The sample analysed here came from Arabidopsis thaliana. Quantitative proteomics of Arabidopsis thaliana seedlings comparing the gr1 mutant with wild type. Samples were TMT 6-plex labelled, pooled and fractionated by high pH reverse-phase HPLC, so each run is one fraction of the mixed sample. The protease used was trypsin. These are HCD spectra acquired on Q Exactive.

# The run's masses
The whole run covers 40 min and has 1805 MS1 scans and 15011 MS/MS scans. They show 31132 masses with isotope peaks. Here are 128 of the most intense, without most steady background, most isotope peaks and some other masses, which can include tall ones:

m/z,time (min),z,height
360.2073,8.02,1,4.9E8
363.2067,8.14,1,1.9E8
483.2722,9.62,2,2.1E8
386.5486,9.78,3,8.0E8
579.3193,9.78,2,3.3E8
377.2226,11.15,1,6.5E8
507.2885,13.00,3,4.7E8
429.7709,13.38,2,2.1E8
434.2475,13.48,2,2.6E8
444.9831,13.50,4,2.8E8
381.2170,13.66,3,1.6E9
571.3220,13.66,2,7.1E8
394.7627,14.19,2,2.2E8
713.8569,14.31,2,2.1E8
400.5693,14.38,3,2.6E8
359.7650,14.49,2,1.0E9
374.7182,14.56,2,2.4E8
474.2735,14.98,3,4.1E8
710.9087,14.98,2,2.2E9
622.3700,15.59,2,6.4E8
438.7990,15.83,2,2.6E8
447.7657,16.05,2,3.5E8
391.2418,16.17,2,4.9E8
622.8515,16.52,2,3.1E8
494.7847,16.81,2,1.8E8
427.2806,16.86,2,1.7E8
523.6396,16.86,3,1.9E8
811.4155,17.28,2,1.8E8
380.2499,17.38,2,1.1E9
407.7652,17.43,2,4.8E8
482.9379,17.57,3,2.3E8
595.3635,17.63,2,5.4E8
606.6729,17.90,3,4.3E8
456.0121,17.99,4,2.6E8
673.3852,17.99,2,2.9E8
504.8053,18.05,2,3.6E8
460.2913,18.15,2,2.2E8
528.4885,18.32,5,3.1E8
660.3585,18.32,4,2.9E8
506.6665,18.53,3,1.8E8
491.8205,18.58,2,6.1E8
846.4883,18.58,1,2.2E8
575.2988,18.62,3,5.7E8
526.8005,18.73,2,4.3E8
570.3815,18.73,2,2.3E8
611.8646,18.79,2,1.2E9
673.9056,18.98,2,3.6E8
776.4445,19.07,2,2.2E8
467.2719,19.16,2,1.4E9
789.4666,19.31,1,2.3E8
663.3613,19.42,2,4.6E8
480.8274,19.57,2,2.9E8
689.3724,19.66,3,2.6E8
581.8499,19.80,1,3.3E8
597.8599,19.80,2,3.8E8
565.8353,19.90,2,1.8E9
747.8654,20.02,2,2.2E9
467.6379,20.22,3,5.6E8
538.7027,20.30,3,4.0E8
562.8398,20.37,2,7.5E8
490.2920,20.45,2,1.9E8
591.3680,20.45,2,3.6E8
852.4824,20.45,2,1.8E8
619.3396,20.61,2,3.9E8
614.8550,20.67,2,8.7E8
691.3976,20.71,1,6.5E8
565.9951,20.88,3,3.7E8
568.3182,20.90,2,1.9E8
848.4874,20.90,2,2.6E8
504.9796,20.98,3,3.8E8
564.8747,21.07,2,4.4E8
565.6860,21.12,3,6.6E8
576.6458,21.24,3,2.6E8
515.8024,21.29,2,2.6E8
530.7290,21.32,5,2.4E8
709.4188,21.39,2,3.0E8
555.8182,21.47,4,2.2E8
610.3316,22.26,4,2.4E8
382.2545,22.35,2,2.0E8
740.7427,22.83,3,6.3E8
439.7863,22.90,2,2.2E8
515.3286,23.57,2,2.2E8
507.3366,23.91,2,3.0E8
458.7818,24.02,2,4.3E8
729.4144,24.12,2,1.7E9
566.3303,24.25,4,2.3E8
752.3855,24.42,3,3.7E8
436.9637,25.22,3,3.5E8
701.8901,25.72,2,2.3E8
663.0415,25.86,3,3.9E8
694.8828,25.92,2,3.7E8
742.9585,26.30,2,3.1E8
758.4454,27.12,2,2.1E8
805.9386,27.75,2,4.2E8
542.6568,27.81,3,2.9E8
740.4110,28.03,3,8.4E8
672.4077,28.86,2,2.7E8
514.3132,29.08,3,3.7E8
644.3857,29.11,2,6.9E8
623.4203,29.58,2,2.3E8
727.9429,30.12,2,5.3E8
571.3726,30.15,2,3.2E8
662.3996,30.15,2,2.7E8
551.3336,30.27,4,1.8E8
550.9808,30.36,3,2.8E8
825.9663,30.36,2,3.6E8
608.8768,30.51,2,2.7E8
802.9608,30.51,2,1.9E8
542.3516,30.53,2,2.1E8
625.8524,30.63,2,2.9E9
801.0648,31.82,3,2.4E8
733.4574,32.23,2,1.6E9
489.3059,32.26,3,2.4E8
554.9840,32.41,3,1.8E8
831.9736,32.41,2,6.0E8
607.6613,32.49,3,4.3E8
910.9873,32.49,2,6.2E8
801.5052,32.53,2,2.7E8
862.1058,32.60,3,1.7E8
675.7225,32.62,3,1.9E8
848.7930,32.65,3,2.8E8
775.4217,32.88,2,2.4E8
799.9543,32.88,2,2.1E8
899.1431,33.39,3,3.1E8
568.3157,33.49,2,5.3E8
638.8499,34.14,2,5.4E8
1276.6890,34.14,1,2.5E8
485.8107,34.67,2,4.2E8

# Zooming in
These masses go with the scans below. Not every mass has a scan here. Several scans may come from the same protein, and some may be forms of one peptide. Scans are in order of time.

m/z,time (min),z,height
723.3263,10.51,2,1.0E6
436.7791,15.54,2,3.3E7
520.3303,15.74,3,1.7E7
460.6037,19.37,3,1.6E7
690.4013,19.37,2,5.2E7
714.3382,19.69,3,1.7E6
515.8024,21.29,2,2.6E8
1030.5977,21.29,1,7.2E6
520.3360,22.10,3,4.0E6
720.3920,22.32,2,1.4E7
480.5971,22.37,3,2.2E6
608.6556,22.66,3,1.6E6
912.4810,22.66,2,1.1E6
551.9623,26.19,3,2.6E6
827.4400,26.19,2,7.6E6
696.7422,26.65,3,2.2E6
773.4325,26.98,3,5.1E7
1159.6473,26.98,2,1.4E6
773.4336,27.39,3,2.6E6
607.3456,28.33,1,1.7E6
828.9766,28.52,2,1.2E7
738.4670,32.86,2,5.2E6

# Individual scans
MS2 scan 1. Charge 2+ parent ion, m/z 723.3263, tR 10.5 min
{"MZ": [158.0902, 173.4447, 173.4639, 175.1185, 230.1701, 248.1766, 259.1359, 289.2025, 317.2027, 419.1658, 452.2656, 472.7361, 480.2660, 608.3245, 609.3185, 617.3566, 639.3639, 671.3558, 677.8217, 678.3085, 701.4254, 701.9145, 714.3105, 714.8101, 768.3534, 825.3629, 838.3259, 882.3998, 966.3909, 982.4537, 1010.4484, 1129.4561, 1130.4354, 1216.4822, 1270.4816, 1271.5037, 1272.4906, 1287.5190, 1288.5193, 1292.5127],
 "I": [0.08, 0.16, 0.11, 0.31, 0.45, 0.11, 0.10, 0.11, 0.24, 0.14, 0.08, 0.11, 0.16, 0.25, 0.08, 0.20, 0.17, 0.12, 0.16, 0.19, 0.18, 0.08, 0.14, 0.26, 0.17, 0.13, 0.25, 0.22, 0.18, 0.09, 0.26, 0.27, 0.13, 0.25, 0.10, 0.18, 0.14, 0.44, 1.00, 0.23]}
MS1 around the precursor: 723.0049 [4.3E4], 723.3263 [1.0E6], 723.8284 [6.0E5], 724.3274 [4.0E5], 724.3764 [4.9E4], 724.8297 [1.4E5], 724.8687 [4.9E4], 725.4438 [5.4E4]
Interpreted peaks: 175.1185 (y1 +R); 678.3085 (y6); 838.3259 (y7 +C(+57.02)); 966.3909 (y8 +Q); 1129.4561 (y9 +Y); 317.2027 (b1 +(+229.16)-S); 480.2660 (b2 +Y); 608.3245 (b3 +Q); 768.3534 (b4 +C(+57.02)); 825.3629 (b5 +G); 882.3998 (b6 +G); 1010.4484 (b7 +Q); 158.0902 (y1-NH3); 259.1359 (y2-NH3); 419.1658 (y3-NH3); 289.2025 (a1); 452.2656 (a2); 714.3105 (parent-H2O++); 714.8101 (parent-NH3++); 230.1701 (whole tag)
Rank 1: (+229.16)-SYQC(+57.02)GGQC(+57.02)TR
Probability correct: 0.99
Protein: Gibberellin-regulated protein 6 (GASA6, Q6NMQ7)

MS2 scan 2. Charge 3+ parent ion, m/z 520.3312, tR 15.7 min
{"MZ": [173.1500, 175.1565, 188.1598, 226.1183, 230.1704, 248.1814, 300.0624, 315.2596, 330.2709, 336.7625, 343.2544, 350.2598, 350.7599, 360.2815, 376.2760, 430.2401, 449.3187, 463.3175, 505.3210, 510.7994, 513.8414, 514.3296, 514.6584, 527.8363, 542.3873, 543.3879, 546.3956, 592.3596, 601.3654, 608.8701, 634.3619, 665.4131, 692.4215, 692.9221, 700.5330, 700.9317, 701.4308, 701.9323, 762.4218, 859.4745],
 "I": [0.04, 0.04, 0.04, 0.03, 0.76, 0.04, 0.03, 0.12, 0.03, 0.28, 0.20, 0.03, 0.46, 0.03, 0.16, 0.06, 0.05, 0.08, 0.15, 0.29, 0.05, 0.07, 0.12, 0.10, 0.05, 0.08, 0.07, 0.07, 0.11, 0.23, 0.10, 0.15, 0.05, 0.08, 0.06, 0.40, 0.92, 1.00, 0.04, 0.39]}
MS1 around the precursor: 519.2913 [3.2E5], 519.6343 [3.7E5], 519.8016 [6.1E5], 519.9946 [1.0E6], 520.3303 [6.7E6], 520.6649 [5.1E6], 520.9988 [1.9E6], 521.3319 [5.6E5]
Interpreted peaks: 376.2760 (y1 +K(+229.16)); 505.3210 (y2 +E); 634.3619 (y3 +E); 762.4218 (y4 +Q); 859.4745 (y5 +P); 430.2401 (y5++); 608.8701 (y6++ +K(+229.16)); 343.2544 (b1 +(+229.16)-L); 350.7599 (b2++ +K(+229.16)); 463.3175 (b4++ +PQ); 527.8363 (b5++ +E); 592.3596 (b6++ +E); 315.2596 (a1); 514.3296 (parent-H2O+++); 514.6584 (parent-NH3+++); 230.1704 (whole tag)
Rank 1: (+229.16)-LK(+229.16)PQEEK(+229.16)
Probability correct: 0.99
Protein: 26S proteasome regulatory subunit 4 homolog A (RPT2A, Q9SZD4) (or a close relative)

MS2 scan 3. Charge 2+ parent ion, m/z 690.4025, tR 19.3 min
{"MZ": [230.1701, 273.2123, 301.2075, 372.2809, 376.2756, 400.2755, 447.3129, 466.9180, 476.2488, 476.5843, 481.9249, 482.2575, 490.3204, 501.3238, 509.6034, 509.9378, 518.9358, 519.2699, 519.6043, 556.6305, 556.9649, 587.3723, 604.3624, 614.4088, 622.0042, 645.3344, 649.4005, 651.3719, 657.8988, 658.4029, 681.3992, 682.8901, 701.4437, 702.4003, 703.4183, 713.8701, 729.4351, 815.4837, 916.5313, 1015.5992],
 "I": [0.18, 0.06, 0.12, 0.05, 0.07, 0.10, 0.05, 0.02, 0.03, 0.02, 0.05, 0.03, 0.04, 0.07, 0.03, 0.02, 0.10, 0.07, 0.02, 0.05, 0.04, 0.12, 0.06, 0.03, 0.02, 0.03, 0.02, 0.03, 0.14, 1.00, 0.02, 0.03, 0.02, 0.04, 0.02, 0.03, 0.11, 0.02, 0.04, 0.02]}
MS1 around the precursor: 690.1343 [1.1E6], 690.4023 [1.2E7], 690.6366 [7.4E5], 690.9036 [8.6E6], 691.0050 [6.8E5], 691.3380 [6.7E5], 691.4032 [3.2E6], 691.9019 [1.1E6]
Interpreted peaks: 376.2756 (y1 +K(+229.16)); 447.3129 (y2 +A); 651.3719 (y4 +GM(+15.99)); 301.2075 (b1 +(+229.16)-A); 400.2755 (b2 +V); 501.3238 (b3 +T); 614.4088 (b4 +L); 729.4351 (b5 +D); 587.3723 (y4-CH4SO); 702.4003 (y5-CH4SO); 815.4837 (y6-CH4SO); 916.5313 (y7-CH4SO); 482.2575 (y7-NH3++); 1015.5992 (y8-CH4SO); 273.2123 (a1); 372.2809 (a2); 701.4437 (a5); 658.4029 (parent-CH4SO++); 681.3992 (parent-H2O++); 230.1701 (whole tag)
Rank 1: (+229.16)-AVTLDGM(+15.99)AK(+229.16)
Probability correct: 0.99
Protein: Chloroplast stem-loop binding protein of 41 kDa a, chloroplastic (CSP41A, Q9LYA9)

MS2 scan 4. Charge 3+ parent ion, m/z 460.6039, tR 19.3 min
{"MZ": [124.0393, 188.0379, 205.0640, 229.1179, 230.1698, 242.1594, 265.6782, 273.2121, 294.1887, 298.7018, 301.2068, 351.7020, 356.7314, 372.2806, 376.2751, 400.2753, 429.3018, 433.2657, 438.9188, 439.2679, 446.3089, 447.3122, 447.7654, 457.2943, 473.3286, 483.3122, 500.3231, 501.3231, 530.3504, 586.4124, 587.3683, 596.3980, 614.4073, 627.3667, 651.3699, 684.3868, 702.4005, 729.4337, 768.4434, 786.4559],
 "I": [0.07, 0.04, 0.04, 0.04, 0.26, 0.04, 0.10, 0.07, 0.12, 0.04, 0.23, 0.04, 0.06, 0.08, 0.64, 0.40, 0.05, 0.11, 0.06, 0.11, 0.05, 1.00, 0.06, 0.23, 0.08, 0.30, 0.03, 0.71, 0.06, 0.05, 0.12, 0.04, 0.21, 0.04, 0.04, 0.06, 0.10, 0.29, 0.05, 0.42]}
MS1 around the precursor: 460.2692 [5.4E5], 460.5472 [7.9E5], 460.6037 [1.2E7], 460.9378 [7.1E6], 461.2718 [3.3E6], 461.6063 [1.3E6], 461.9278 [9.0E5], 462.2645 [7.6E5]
Same neutral mass as scan 3, in a different charge state and at about the same time. The peaks in common include that scan's b1, b2, b3, b4, b5, y1, y2 and y4.
Interpreted peaks: 376.2751 (y1 +K(+229.16)); 447.3122 (y2 +A); 651.3699 (y4 +GM(+15.99)); 301.2068 (b1 +(+229.16)-A); 400.2753 (b2 +V); 501.3231 (b3 +T); 614.4073 (b4 +L); 729.4337 (b5 +D); 786.4559 (b6 +G); 429.3018 (y2-H2O); 530.3504 (y3-CH4SO); 587.3683 (y4-CH4SO); 702.4005 (y5-CH4SO); 483.3122 (b3-H2O); 596.3980 (b4-H2O); 768.4434 (b6-H2O); 273.2121 (a1); 372.2806 (a2); 473.3286 (a3); 586.4124 (a4); 439.2679 (parent-CH4SO+++); 205.0640 (internal GM(+15.99)); 229.1179 (internal LD); 230.1698 (whole tag)
Rank 1: (+229.16)-AVTLDGM(+15.99)AK(+229.16)
Probability correct: 0.99
Protein: Chloroplast stem-loop binding protein of 41 kDa a, chloroplastic (CSP41A, Q9LYA9)

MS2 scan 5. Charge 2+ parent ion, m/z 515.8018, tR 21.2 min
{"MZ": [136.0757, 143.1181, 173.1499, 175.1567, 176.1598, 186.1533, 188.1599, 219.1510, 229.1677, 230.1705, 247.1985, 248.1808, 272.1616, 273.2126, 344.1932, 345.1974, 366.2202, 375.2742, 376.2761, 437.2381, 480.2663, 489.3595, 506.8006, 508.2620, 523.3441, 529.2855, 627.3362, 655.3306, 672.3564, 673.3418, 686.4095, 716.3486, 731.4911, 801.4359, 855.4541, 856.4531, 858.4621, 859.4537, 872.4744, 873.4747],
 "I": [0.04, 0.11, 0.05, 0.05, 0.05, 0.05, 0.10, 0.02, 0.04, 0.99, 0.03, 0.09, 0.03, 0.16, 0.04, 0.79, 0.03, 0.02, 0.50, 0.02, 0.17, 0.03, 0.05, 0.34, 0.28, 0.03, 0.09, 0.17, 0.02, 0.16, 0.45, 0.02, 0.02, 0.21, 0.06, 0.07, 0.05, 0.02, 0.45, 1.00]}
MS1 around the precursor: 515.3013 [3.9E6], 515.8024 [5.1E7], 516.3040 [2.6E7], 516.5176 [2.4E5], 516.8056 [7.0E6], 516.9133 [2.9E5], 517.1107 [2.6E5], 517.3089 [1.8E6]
Interpreted peaks: 376.2761 (y1 +K(+229.16)); 489.3595 (y2 +L); 731.4911 (y4 +EL); 655.3306 (b6); 627.3362 (a6); 506.8006 (parent-H2O++); 230.1705 (whole tag)
Rank 1: (+42.01)-AGEELLK(+229.16)
Probability correct: 0.90
Protein: hypothetical protein (AT9943_LOCUS9265, A0A7G2EGF7)

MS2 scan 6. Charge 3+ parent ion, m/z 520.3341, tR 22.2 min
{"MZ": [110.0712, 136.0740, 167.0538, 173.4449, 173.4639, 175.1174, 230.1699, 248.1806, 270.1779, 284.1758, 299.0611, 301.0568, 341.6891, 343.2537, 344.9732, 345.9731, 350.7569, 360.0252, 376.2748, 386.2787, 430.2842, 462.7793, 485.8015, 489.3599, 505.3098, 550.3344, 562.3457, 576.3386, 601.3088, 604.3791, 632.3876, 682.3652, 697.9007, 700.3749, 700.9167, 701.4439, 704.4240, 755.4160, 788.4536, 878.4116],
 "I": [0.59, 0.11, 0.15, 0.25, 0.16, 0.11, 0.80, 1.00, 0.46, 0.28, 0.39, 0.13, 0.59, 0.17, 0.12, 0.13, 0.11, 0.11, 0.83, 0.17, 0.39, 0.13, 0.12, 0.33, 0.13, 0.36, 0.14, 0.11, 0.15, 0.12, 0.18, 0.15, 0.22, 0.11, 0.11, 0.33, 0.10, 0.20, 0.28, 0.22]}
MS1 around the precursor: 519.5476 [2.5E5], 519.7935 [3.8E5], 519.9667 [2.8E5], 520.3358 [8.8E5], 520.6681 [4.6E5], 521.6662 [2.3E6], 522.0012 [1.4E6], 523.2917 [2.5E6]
Interpreted peaks: 376.2748 (y1 +K(+229.16)); 562.3457 (y2 +W); 788.4536 (y4 +PE); 350.7569 (b2++ +(+229.16)-K(+229.16)L); 386.2787 (b3++ +A); 230.1699 (whole tag)
Rank 1: (+229.16)-K(+229.16)LAPEWK(+229.16)
Probability correct: 0.90
Protein: Protein disulfide-isomerase 2-3 (PDIL2-3, O48773) (or a close relative)

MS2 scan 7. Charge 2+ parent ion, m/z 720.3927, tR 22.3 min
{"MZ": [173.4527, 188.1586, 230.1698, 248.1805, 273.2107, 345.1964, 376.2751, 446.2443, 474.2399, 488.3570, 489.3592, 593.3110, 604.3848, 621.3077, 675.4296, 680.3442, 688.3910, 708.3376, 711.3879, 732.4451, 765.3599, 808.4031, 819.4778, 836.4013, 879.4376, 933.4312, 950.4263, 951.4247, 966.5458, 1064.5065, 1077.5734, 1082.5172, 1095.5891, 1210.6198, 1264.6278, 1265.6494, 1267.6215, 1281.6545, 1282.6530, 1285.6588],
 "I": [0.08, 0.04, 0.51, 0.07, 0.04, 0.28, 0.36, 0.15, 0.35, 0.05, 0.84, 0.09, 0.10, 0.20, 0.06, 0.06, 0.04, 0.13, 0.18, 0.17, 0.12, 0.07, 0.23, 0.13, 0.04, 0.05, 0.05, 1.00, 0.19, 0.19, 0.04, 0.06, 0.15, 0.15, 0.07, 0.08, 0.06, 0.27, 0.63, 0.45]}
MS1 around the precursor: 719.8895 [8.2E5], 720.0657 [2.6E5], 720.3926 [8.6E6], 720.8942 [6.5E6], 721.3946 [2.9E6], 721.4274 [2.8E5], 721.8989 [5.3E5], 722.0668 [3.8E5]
Interpreted peaks: 376.2751 (y1 +K(+229.16)); 489.3592 (y2 +I); 604.3848 (y3 +D); 675.4296 (y4 +A); 732.4451 (y5 +G); 819.4778 (y6 +S); 966.5458 (y7 +F); 1095.5891 (y8 +E); 345.1964 (b1 +(+229.16)-D); 474.2399 (b2 +E); 621.3077 (b3 +F); 708.3376 (b4 +S); 765.3599 (b5 +G); 836.4013 (b6 +A); 951.4247 (b7 +D); 1064.5065 (b8 +I); 1077.5734 (y8-H2O); 446.2443 (a2); 593.3110 (a3); 680.3442 (a4); 808.4031 (a6); 711.3879 (parent-H2O++); 230.1698 (whole tag)
Rank 1: (+229.16)-DEFSGADIK(+229.16)
Probability correct: 0.99
Protein: 26S proteasome regulatory subunit 4 homolog A (RPT2A, Q9SZD4) (or a close relative)

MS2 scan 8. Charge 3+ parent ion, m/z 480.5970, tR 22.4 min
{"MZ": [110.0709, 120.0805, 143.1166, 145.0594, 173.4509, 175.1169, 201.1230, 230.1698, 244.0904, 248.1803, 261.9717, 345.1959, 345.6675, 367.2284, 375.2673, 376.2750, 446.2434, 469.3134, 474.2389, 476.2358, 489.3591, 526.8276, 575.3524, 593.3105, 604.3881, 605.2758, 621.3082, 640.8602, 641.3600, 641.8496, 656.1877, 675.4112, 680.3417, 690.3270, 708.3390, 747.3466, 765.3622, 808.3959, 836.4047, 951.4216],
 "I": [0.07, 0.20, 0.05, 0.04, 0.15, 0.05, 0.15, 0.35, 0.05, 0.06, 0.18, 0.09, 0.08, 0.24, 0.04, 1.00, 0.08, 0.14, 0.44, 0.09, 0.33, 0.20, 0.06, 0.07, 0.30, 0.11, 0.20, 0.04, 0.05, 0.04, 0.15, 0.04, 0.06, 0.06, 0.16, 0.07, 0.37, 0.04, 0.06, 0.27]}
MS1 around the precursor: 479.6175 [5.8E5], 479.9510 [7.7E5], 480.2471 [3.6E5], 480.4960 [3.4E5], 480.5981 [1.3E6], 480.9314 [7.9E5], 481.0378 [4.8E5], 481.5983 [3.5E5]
The same neutral mass as scan 7, in a different charge state and at about the same time. The peaks in common include that scan's b3, b4, b5, b6, b7, y1, y2 and y3.
Interpreted peaks: 376.2750 (y1 +K(+229.16)); 489.3591 (y2 +I); 604.3881 (y3 +D); 345.1959 (b1 +(+229.16)-D); 474.2389 (b2 +E); 621.3082 (b3 +F); 708.3390 (b4 +S); 765.3622 (b5 +G); 836.4047 (b6 +A); 951.4216 (b7 +D); 690.3270 (b4-H2O); 747.3466 (b5-H2O); 446.2434 (a2); 593.3105 (a3); 680.3417 (a4); 145.0594 (internal SG); 244.0904 (internal GAD); 120.0805 (Imm-F); 230.1698 (whole tag)
Rank 1: (+229.16)-DEFSGADIK(+229.16)
Probability correct: 0.99
Protein: 26S proteasome regulatory subunit 4 homolog A (RPT2A, Q9SZD4) (or a close relative)

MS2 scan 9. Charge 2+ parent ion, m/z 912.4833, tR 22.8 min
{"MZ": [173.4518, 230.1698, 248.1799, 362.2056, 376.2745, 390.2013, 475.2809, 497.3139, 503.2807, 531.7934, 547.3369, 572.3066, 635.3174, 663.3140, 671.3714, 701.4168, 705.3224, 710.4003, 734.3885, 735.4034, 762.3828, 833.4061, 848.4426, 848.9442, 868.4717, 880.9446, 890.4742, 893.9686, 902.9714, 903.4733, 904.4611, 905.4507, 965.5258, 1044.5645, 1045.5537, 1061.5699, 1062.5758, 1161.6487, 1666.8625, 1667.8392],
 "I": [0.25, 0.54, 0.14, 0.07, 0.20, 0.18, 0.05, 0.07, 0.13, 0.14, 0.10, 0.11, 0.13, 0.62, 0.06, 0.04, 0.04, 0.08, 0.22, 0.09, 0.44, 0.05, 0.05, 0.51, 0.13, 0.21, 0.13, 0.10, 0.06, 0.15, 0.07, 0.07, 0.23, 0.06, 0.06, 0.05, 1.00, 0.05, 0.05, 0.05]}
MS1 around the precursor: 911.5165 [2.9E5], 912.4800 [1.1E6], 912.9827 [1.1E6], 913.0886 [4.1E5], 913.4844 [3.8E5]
Interpreted peaks: 376.2745 (y1 +K(+229.16)); 547.3369 (y3 +GN); 710.4003 (y4 +Y); 868.4717 (y6 +GT); 965.5258 (y7 +P); 1062.5758 (y8 +P); 531.7934 (y8++); 1161.6487 (y9 +V); 390.2013 (b1 +(+229.16)-C(+57.02)); 503.2807 (b2 +L); 663.3140 (b3 +C(+57.02)); 762.3828 (b4 +V); 1044.5645 (y8-H2O); 1045.5537 (y8-NH3); 362.2056 (a1); 475.2809 (a2); 635.3174 (a3); 734.3885 (a4); 903.4733 (parent-H2O++); 230.1698 (whole tag)
Rank 1: (+229.16)-C(+57.02)LC(+57.02)VPPGTYGNK(+229.16)
Probability correct: 0.99
Protein: Gibberellin-regulated protein 6 (GASA6, Q6NMQ7) (or a close relative)

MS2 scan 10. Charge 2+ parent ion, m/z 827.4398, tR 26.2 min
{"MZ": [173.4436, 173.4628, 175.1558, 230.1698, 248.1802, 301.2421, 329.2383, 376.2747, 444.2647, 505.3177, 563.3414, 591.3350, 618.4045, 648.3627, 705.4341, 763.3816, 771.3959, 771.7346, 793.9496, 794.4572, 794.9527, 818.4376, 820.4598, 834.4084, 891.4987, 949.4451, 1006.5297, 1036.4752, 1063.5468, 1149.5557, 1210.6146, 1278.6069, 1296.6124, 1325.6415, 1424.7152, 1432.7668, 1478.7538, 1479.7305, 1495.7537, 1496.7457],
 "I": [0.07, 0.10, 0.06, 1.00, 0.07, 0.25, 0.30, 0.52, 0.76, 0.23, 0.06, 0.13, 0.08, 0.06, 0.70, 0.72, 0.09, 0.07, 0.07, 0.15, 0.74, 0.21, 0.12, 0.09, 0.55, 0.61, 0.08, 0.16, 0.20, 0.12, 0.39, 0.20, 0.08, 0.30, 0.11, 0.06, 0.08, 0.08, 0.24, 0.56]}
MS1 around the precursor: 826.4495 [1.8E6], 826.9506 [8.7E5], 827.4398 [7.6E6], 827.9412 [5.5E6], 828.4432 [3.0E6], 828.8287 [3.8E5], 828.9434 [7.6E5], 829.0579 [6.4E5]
Interpreted peaks: 376.2747 (y1 +K(+229.16)); 505.3177 (y2 +E); 618.4045 (y3 +L); 705.4341 (y4 +S); 820.4598 (y5 +D); 891.4987 (y6 +A); 1006.5297 (y7 +D); 1063.5468 (y8 +G); 1210.6146 (y9 +F); 1325.6415 (y10 +D); 329.2383 (b1 +(+229.16)-V); 444.2647 (b2 +D); 591.3350 (b3 +F); 763.3816 (b5 +GD); 949.4451 (b7 +AD); 1036.4752 (b8 +S); 1149.5557 (b9 +L); 1278.6069 (b10 +E); 301.2421 (a1); 563.3414 (a3); 818.4376 (parent-H2O++); 230.1698 (whole tag)
Rank 1: (+229.16)-VDFGDADSLEK(+229.16)
Probability correct: 0.99
Protein: Ornithine aminotransferase, mitochondrial (DELTA-OAT, Q9FNK4)

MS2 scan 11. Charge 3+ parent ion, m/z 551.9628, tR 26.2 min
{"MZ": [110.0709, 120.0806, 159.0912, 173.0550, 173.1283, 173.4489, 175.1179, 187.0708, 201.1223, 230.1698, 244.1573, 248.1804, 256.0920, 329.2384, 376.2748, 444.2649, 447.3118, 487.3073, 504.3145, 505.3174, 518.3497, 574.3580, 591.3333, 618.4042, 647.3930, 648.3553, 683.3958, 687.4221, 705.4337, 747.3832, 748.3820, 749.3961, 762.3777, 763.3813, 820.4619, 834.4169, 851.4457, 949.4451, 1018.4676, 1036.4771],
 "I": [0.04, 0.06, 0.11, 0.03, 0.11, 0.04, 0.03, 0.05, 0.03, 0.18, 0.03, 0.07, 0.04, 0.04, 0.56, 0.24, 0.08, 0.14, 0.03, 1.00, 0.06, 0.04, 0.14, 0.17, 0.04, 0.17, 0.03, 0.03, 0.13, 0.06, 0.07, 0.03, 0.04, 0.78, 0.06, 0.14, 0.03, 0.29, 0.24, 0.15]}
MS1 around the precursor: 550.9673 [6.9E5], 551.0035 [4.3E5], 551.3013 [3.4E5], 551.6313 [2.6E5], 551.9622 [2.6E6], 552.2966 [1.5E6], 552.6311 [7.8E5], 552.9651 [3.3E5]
Same neutral mass as scan 10, in a different charge state and at about the same time. The peaks in common include scan 10's b5, b7, b8, y1, y2, y3, y4 and y5.
Interpreted peaks: 376.2748 (y1 +K(+229.16)); 505.3174 (y2 +E); 618.4042 (y3 +L); 705.4337 (y4 +S); 820.4619 (y5 +D); 329.2384 (b1 +(+229.16)-V); 444.2649 (b2 +D); 591.3333 (b3 +F); 648.3553 (b4 +G); 763.3813 (b5 +D); 834.4169 (b6 +A); 949.4451 (b7 +D); 1036.4771 (b8 +S); 487.3073 (y2-H2O); 244.1573 (y2-H2O++); 687.4221 (y4-H2O); 1018.4676 (b8-H2O); 173.0550 (internal GD); 173.1283 (internal SL-CO); 187.0708 (internal DA); 201.1223 (internal SL); 120.0806 (Imm-F); 230.1698 (whole tag)
Rank 1: (+229.16)-VDFGDADSLEK(+229.16)
Probability correct: 0.99
Protein: Ornithine aminotransferase, mitochondrial (DELTA-OAT, Q9FNK4)

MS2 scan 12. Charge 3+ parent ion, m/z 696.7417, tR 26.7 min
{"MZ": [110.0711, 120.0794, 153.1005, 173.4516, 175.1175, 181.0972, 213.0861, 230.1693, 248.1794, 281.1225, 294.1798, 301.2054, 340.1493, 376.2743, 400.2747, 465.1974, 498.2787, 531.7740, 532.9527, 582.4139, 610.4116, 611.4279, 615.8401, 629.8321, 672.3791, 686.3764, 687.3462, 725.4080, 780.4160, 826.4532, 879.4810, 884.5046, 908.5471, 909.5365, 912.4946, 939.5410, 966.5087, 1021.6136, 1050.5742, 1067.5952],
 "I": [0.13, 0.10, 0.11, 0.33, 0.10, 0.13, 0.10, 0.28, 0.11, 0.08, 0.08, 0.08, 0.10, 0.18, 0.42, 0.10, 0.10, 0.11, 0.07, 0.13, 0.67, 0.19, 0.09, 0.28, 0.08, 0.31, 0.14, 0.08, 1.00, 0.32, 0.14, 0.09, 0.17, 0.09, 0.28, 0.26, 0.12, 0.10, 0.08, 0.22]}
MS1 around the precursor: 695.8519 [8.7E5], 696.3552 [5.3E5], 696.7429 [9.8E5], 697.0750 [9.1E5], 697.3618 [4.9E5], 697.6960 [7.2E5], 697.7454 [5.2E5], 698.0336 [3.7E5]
Interpreted peaks: 175.1175 (y1 +R); 498.2787 (y4 +SHV); 725.4080 (y6 +NI); 826.4532 (y7 +T); 939.5410 (y8 +L); 1067.5952 (y9 +Q); 301.2054 (b1 +(+229.16)-A); 400.2747 (b2 +V); 610.4116 (b4 +PI); 908.5471 (b8); 1021.6136 (b9 +L); 1050.5742 (y9-NH3); 582.4139 (a4); 110.0711 (Imm-H); 230.1693 (whole tag)
Rank 1: (+229.16)-AVPIPGSGLQLTNISHVR
Probability correct: 0.99
Protein: Chloroplast stem-loop binding protein of 41 kDa a, chloroplastic (CSP41A, Q9LYA9)

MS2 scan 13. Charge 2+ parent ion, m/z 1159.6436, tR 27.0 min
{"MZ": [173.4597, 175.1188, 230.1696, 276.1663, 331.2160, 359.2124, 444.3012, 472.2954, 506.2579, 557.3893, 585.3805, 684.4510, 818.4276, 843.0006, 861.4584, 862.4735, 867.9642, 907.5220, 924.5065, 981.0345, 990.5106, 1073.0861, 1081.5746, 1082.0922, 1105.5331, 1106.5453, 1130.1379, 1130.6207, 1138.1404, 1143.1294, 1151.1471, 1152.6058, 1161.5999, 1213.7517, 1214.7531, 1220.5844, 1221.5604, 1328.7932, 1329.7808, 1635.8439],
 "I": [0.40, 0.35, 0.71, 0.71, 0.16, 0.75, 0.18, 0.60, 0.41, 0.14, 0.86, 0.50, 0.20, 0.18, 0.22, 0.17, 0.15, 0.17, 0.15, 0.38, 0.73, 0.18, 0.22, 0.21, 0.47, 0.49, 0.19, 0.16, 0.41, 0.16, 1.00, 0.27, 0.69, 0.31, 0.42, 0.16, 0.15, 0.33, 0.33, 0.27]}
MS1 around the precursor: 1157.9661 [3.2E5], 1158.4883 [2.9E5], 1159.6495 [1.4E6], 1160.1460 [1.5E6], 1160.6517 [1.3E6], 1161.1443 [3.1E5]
Interpreted peaks: 175.1188 (y1 +R); 276.1663 (y2 +T); 506.2579 (y4 +TE); 861.4584 (y7 +LLE); 990.5106 (y8 +E); 1105.5331 (y9 +D); 359.2124 (b1 +(+229.16)-E); 472.2954 (b2 +L); 585.3805 (b3 +L); 684.4510 (b4 +V); 1213.7517 (b7 +GK(+229.16)D); 1328.7932 (b8 +D); 331.2160 (a1); 444.3012 (a2); 557.3893 (a3); 1151.1471 (parent-NH3++); 230.1696 (whole tag); 1106.5453 (y9 M+1); 1214.7531 (b7 M+1)
Rank 1: (+229.16)-ELLVGK(+229.16)DDELLETETR
Probability correct: 0.99
Protein: Uncharacterized protein At2g37660, chloroplastic (At2g37660, O80934)

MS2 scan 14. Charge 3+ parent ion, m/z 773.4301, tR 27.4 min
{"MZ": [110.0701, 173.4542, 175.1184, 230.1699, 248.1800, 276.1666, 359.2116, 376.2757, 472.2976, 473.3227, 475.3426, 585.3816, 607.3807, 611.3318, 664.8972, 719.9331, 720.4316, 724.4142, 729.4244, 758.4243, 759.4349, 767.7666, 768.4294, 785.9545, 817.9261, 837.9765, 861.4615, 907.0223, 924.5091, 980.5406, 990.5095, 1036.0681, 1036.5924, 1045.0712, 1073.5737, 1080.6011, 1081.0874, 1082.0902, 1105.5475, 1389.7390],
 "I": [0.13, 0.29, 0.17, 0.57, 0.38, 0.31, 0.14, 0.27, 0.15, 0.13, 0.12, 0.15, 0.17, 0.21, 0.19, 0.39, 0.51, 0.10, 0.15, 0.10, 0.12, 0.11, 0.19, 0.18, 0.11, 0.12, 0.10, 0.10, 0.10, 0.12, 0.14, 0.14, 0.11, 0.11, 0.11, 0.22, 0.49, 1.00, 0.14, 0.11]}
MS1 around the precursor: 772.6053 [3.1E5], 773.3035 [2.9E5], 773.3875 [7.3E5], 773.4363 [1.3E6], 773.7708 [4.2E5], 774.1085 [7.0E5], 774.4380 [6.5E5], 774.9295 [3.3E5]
The same neutral mass as scan 13, in a different charge state and at about the same time. Shared peaks include that scan's b1, b2, b3, y1, y2, y7, y8 and y9.
Interpreted peaks: 175.1184 (y1 +R); 276.1666 (y2 +T); 861.4615 (y7); 990.5095 (y8 +E); 1105.5475 (y9 +D); 817.9261 (y12++ +GK(+229.16)D); 980.5406 (y15++ +LLV); 359.2116 (b1 +(+229.16)-E); 472.2976 (b2 +L); 585.3816 (b3 +L); 607.3807 (b7++); 664.8972 (b8++ +D); 729.4244 (b9++ +E); 785.9545 (b10++ +L); 907.0223 (b12++ +LE); 767.7666 (parent-NH3+++); 230.1699 (whole tag)
Rank 1: (+229.16)-ELLVGK(+229.16)DDELLETETR
Probability correct: 0.99
Protein: Uncharacterized protein At2g37660, chloroplastic (At2g37660, O80934)

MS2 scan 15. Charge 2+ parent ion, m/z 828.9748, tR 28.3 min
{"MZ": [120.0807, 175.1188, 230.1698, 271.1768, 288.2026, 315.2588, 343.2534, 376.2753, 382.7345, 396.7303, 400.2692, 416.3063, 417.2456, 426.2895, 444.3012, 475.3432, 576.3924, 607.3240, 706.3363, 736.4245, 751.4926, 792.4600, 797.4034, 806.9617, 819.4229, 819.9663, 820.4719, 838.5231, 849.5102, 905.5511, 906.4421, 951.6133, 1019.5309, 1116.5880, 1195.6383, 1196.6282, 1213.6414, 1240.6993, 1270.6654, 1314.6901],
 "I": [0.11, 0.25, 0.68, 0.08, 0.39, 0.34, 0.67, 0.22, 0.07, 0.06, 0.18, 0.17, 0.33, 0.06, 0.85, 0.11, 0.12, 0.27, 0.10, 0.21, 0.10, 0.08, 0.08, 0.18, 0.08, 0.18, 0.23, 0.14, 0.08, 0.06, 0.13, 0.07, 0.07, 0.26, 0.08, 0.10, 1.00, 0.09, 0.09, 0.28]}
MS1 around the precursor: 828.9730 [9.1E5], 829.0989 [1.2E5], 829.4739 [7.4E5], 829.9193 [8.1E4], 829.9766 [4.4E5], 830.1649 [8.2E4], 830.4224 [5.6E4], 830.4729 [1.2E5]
Interpreted peaks: 175.1188 (y1 +R); 288.2026 (y2 +L); 417.2456 (y3 +E); 706.3363 (y6 +SSD); 819.4229 (y7 +I); 1019.5309 (y9 +LS); 1116.5880 (y10 +P); 1213.6414 (y11 +P); 607.3240 (y11++); 1314.6901 (y12 +T); 343.2534 (b1 +(+229.16)-L); 444.3012 (b2 +T); 751.4926 (b5 +PPL); 838.5231 (b6 +S); 951.6133 (b7 +I); 1240.6993 (b10 +SSD); 271.1768 (y2-NH3); 1195.6383 (y11-H2O); 426.2895 (b2-H2O); 315.2588 (a1); 416.3063 (a2); 819.9663 (parent-H2O++); 230.1698 (whole tag); 820.4719 (parent-H2O++ M+1)
Rank 1: (+229.16)-LTPPLSISSDELR
Probability correct: 0.99
Protein: Ornithine aminotransferase, mitochondrial (DELTA-OAT, Q9FNK4)

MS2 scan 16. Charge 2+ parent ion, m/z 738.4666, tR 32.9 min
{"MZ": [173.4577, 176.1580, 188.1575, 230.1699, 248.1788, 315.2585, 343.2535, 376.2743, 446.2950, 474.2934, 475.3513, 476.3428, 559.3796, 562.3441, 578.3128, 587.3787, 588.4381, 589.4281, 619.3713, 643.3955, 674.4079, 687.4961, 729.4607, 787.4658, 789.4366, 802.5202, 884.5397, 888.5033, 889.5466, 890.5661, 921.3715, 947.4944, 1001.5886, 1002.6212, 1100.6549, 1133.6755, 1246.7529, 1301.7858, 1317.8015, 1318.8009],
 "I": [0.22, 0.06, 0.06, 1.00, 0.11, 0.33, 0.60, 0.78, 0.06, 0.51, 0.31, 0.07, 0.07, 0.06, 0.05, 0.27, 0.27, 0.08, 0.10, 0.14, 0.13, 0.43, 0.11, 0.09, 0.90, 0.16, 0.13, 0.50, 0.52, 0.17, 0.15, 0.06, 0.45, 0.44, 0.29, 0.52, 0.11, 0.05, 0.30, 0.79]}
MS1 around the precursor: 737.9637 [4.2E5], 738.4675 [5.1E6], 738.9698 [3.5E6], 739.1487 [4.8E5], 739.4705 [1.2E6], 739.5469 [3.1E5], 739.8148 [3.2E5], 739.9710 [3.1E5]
Interpreted peaks: 376.2743 (y1 +K(+229.16)); 687.4961 (y4 +VLV); 802.5202 (y5 +D); 889.5466 (y6 +S); 1133.6755 (y8 +ML); 343.2535 (b1 +(+229.16)-I); 474.2934 (b2 +M); 587.3787 (b3 +L); 674.4079 (b4 +S); 789.4366 (b5 +D); 888.5033 (b6 +V); 1001.5886 (b7 +L); 1100.6549 (b8 +V); 315.2585 (a1); 446.2950 (a2); 559.3796 (a3); 729.4607 (parent-H2O++); 230.1699 (whole tag)
Rank 1: (+229.16)-IMLSDVLVK(+229.16)
Probability correct: 0.99
Protein: Palmitoyl-monogalactosyldiacylglycerol delta-7 desaturase, chloroplastic (ADS3, Q949X0)

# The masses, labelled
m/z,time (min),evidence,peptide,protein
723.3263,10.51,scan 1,(+229.16)-SYQC(+57.02)GGQC(+57.02)TR,GASA6
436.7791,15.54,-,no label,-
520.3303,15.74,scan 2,(+229.16)-LK(+229.16)PQEEK(+229.16),RPT2A (or a close relative)
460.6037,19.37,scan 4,(+229.16)-AVTLDGM(+15.99)AK(+229.16),CSP41A
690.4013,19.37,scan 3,(+229.16)-AVTLDGM(+15.99)AK(+229.16),CSP41A
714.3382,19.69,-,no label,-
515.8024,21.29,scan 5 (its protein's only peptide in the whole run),(+42.01)-AGEELLK(+229.16),hypothetical protein (A0A7G2EGF7) (rests on one peptide)
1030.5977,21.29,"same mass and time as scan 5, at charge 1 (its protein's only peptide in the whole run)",(+42.01)-AGEELLK(+229.16),hypothetical protein (A0A7G2EGF7) (rests on one peptide)
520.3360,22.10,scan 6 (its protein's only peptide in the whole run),(+229.16)-K(+229.16)LAPEWK(+229.16),PDIL2-3 (or a close relative) (rests on one peptide)
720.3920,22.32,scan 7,(+229.16)-DEFSGADIK(+229.16),RPT2A (or a close relative)
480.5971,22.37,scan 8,(+229.16)-DEFSGADIK(+229.16),RPT2A (or a close relative)
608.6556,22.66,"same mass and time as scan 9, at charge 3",(+229.16)-C(+57.02)LC(+57.02)VPPGTYGNK(+229.16),GASA6 (or a close relative)
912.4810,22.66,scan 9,(+229.16)-C(+57.02)LC(+57.02)VPPGTYGNK(+229.16),GASA6 (or a close relative)
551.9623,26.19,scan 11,(+229.16)-VDFGDADSLEK(+229.16),DELTA-OAT
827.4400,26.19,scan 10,(+229.16)-VDFGDADSLEK(+229.16),DELTA-OAT
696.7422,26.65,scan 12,(+229.16)-AVPIPGSGLQLTNISHVR,CSP41A
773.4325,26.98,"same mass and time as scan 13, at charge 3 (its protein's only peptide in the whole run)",(+229.16)-ELLVGK(+229.16)DDELLETETR,At2g37660 (rests on one peptide)
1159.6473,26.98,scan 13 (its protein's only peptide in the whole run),(+229.16)-ELLVGK(+229.16)DDELLETETR,At2g37660 (rests on one peptide)
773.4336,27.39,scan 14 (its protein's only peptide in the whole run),(+229.16)-ELLVGK(+229.16)DDELLETETR,At2g37660 (rests on one peptide)
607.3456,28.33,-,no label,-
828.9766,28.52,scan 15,(+229.16)-LTPPLSISSDELR,DELTA-OAT
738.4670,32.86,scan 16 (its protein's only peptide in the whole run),(+229.16)-IMLSDVLVK(+229.16),ADS3 (rests on one peptide)

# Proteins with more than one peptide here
- Scans 1 and 9: 2 peptides of Gibberellin-regulated protein 6 (GASA6, Q6NMQ7). These scans cover residues 40-49 and 71-82 of its 101 residues. 1 of the peptides could also come from a close relative.
- Scans 2, 7 and 8: 2 peptides of 26S proteasome regulatory subunit 4 homolog A (RPT2A, Q9SZD4). These scans cover residues 88-94 and 391-399 of its 443 residues. Each could also come from a close relative.
- Scans 3, 4 and 12: 2 peptides of Chloroplast stem-loop binding protein of 41 kDa a, chloroplastic (CSP41A, Q9LYA9). These scans cover residues 260-277 and 305-313 of its 406 residues.
- Scans 10, 11 and 15: 2 peptides of Ornithine aminotransferase, mitochondrial (DELTA-OAT, Q9FNK4). These scans cover residues 207-217 and 421-433 of its 475 residues.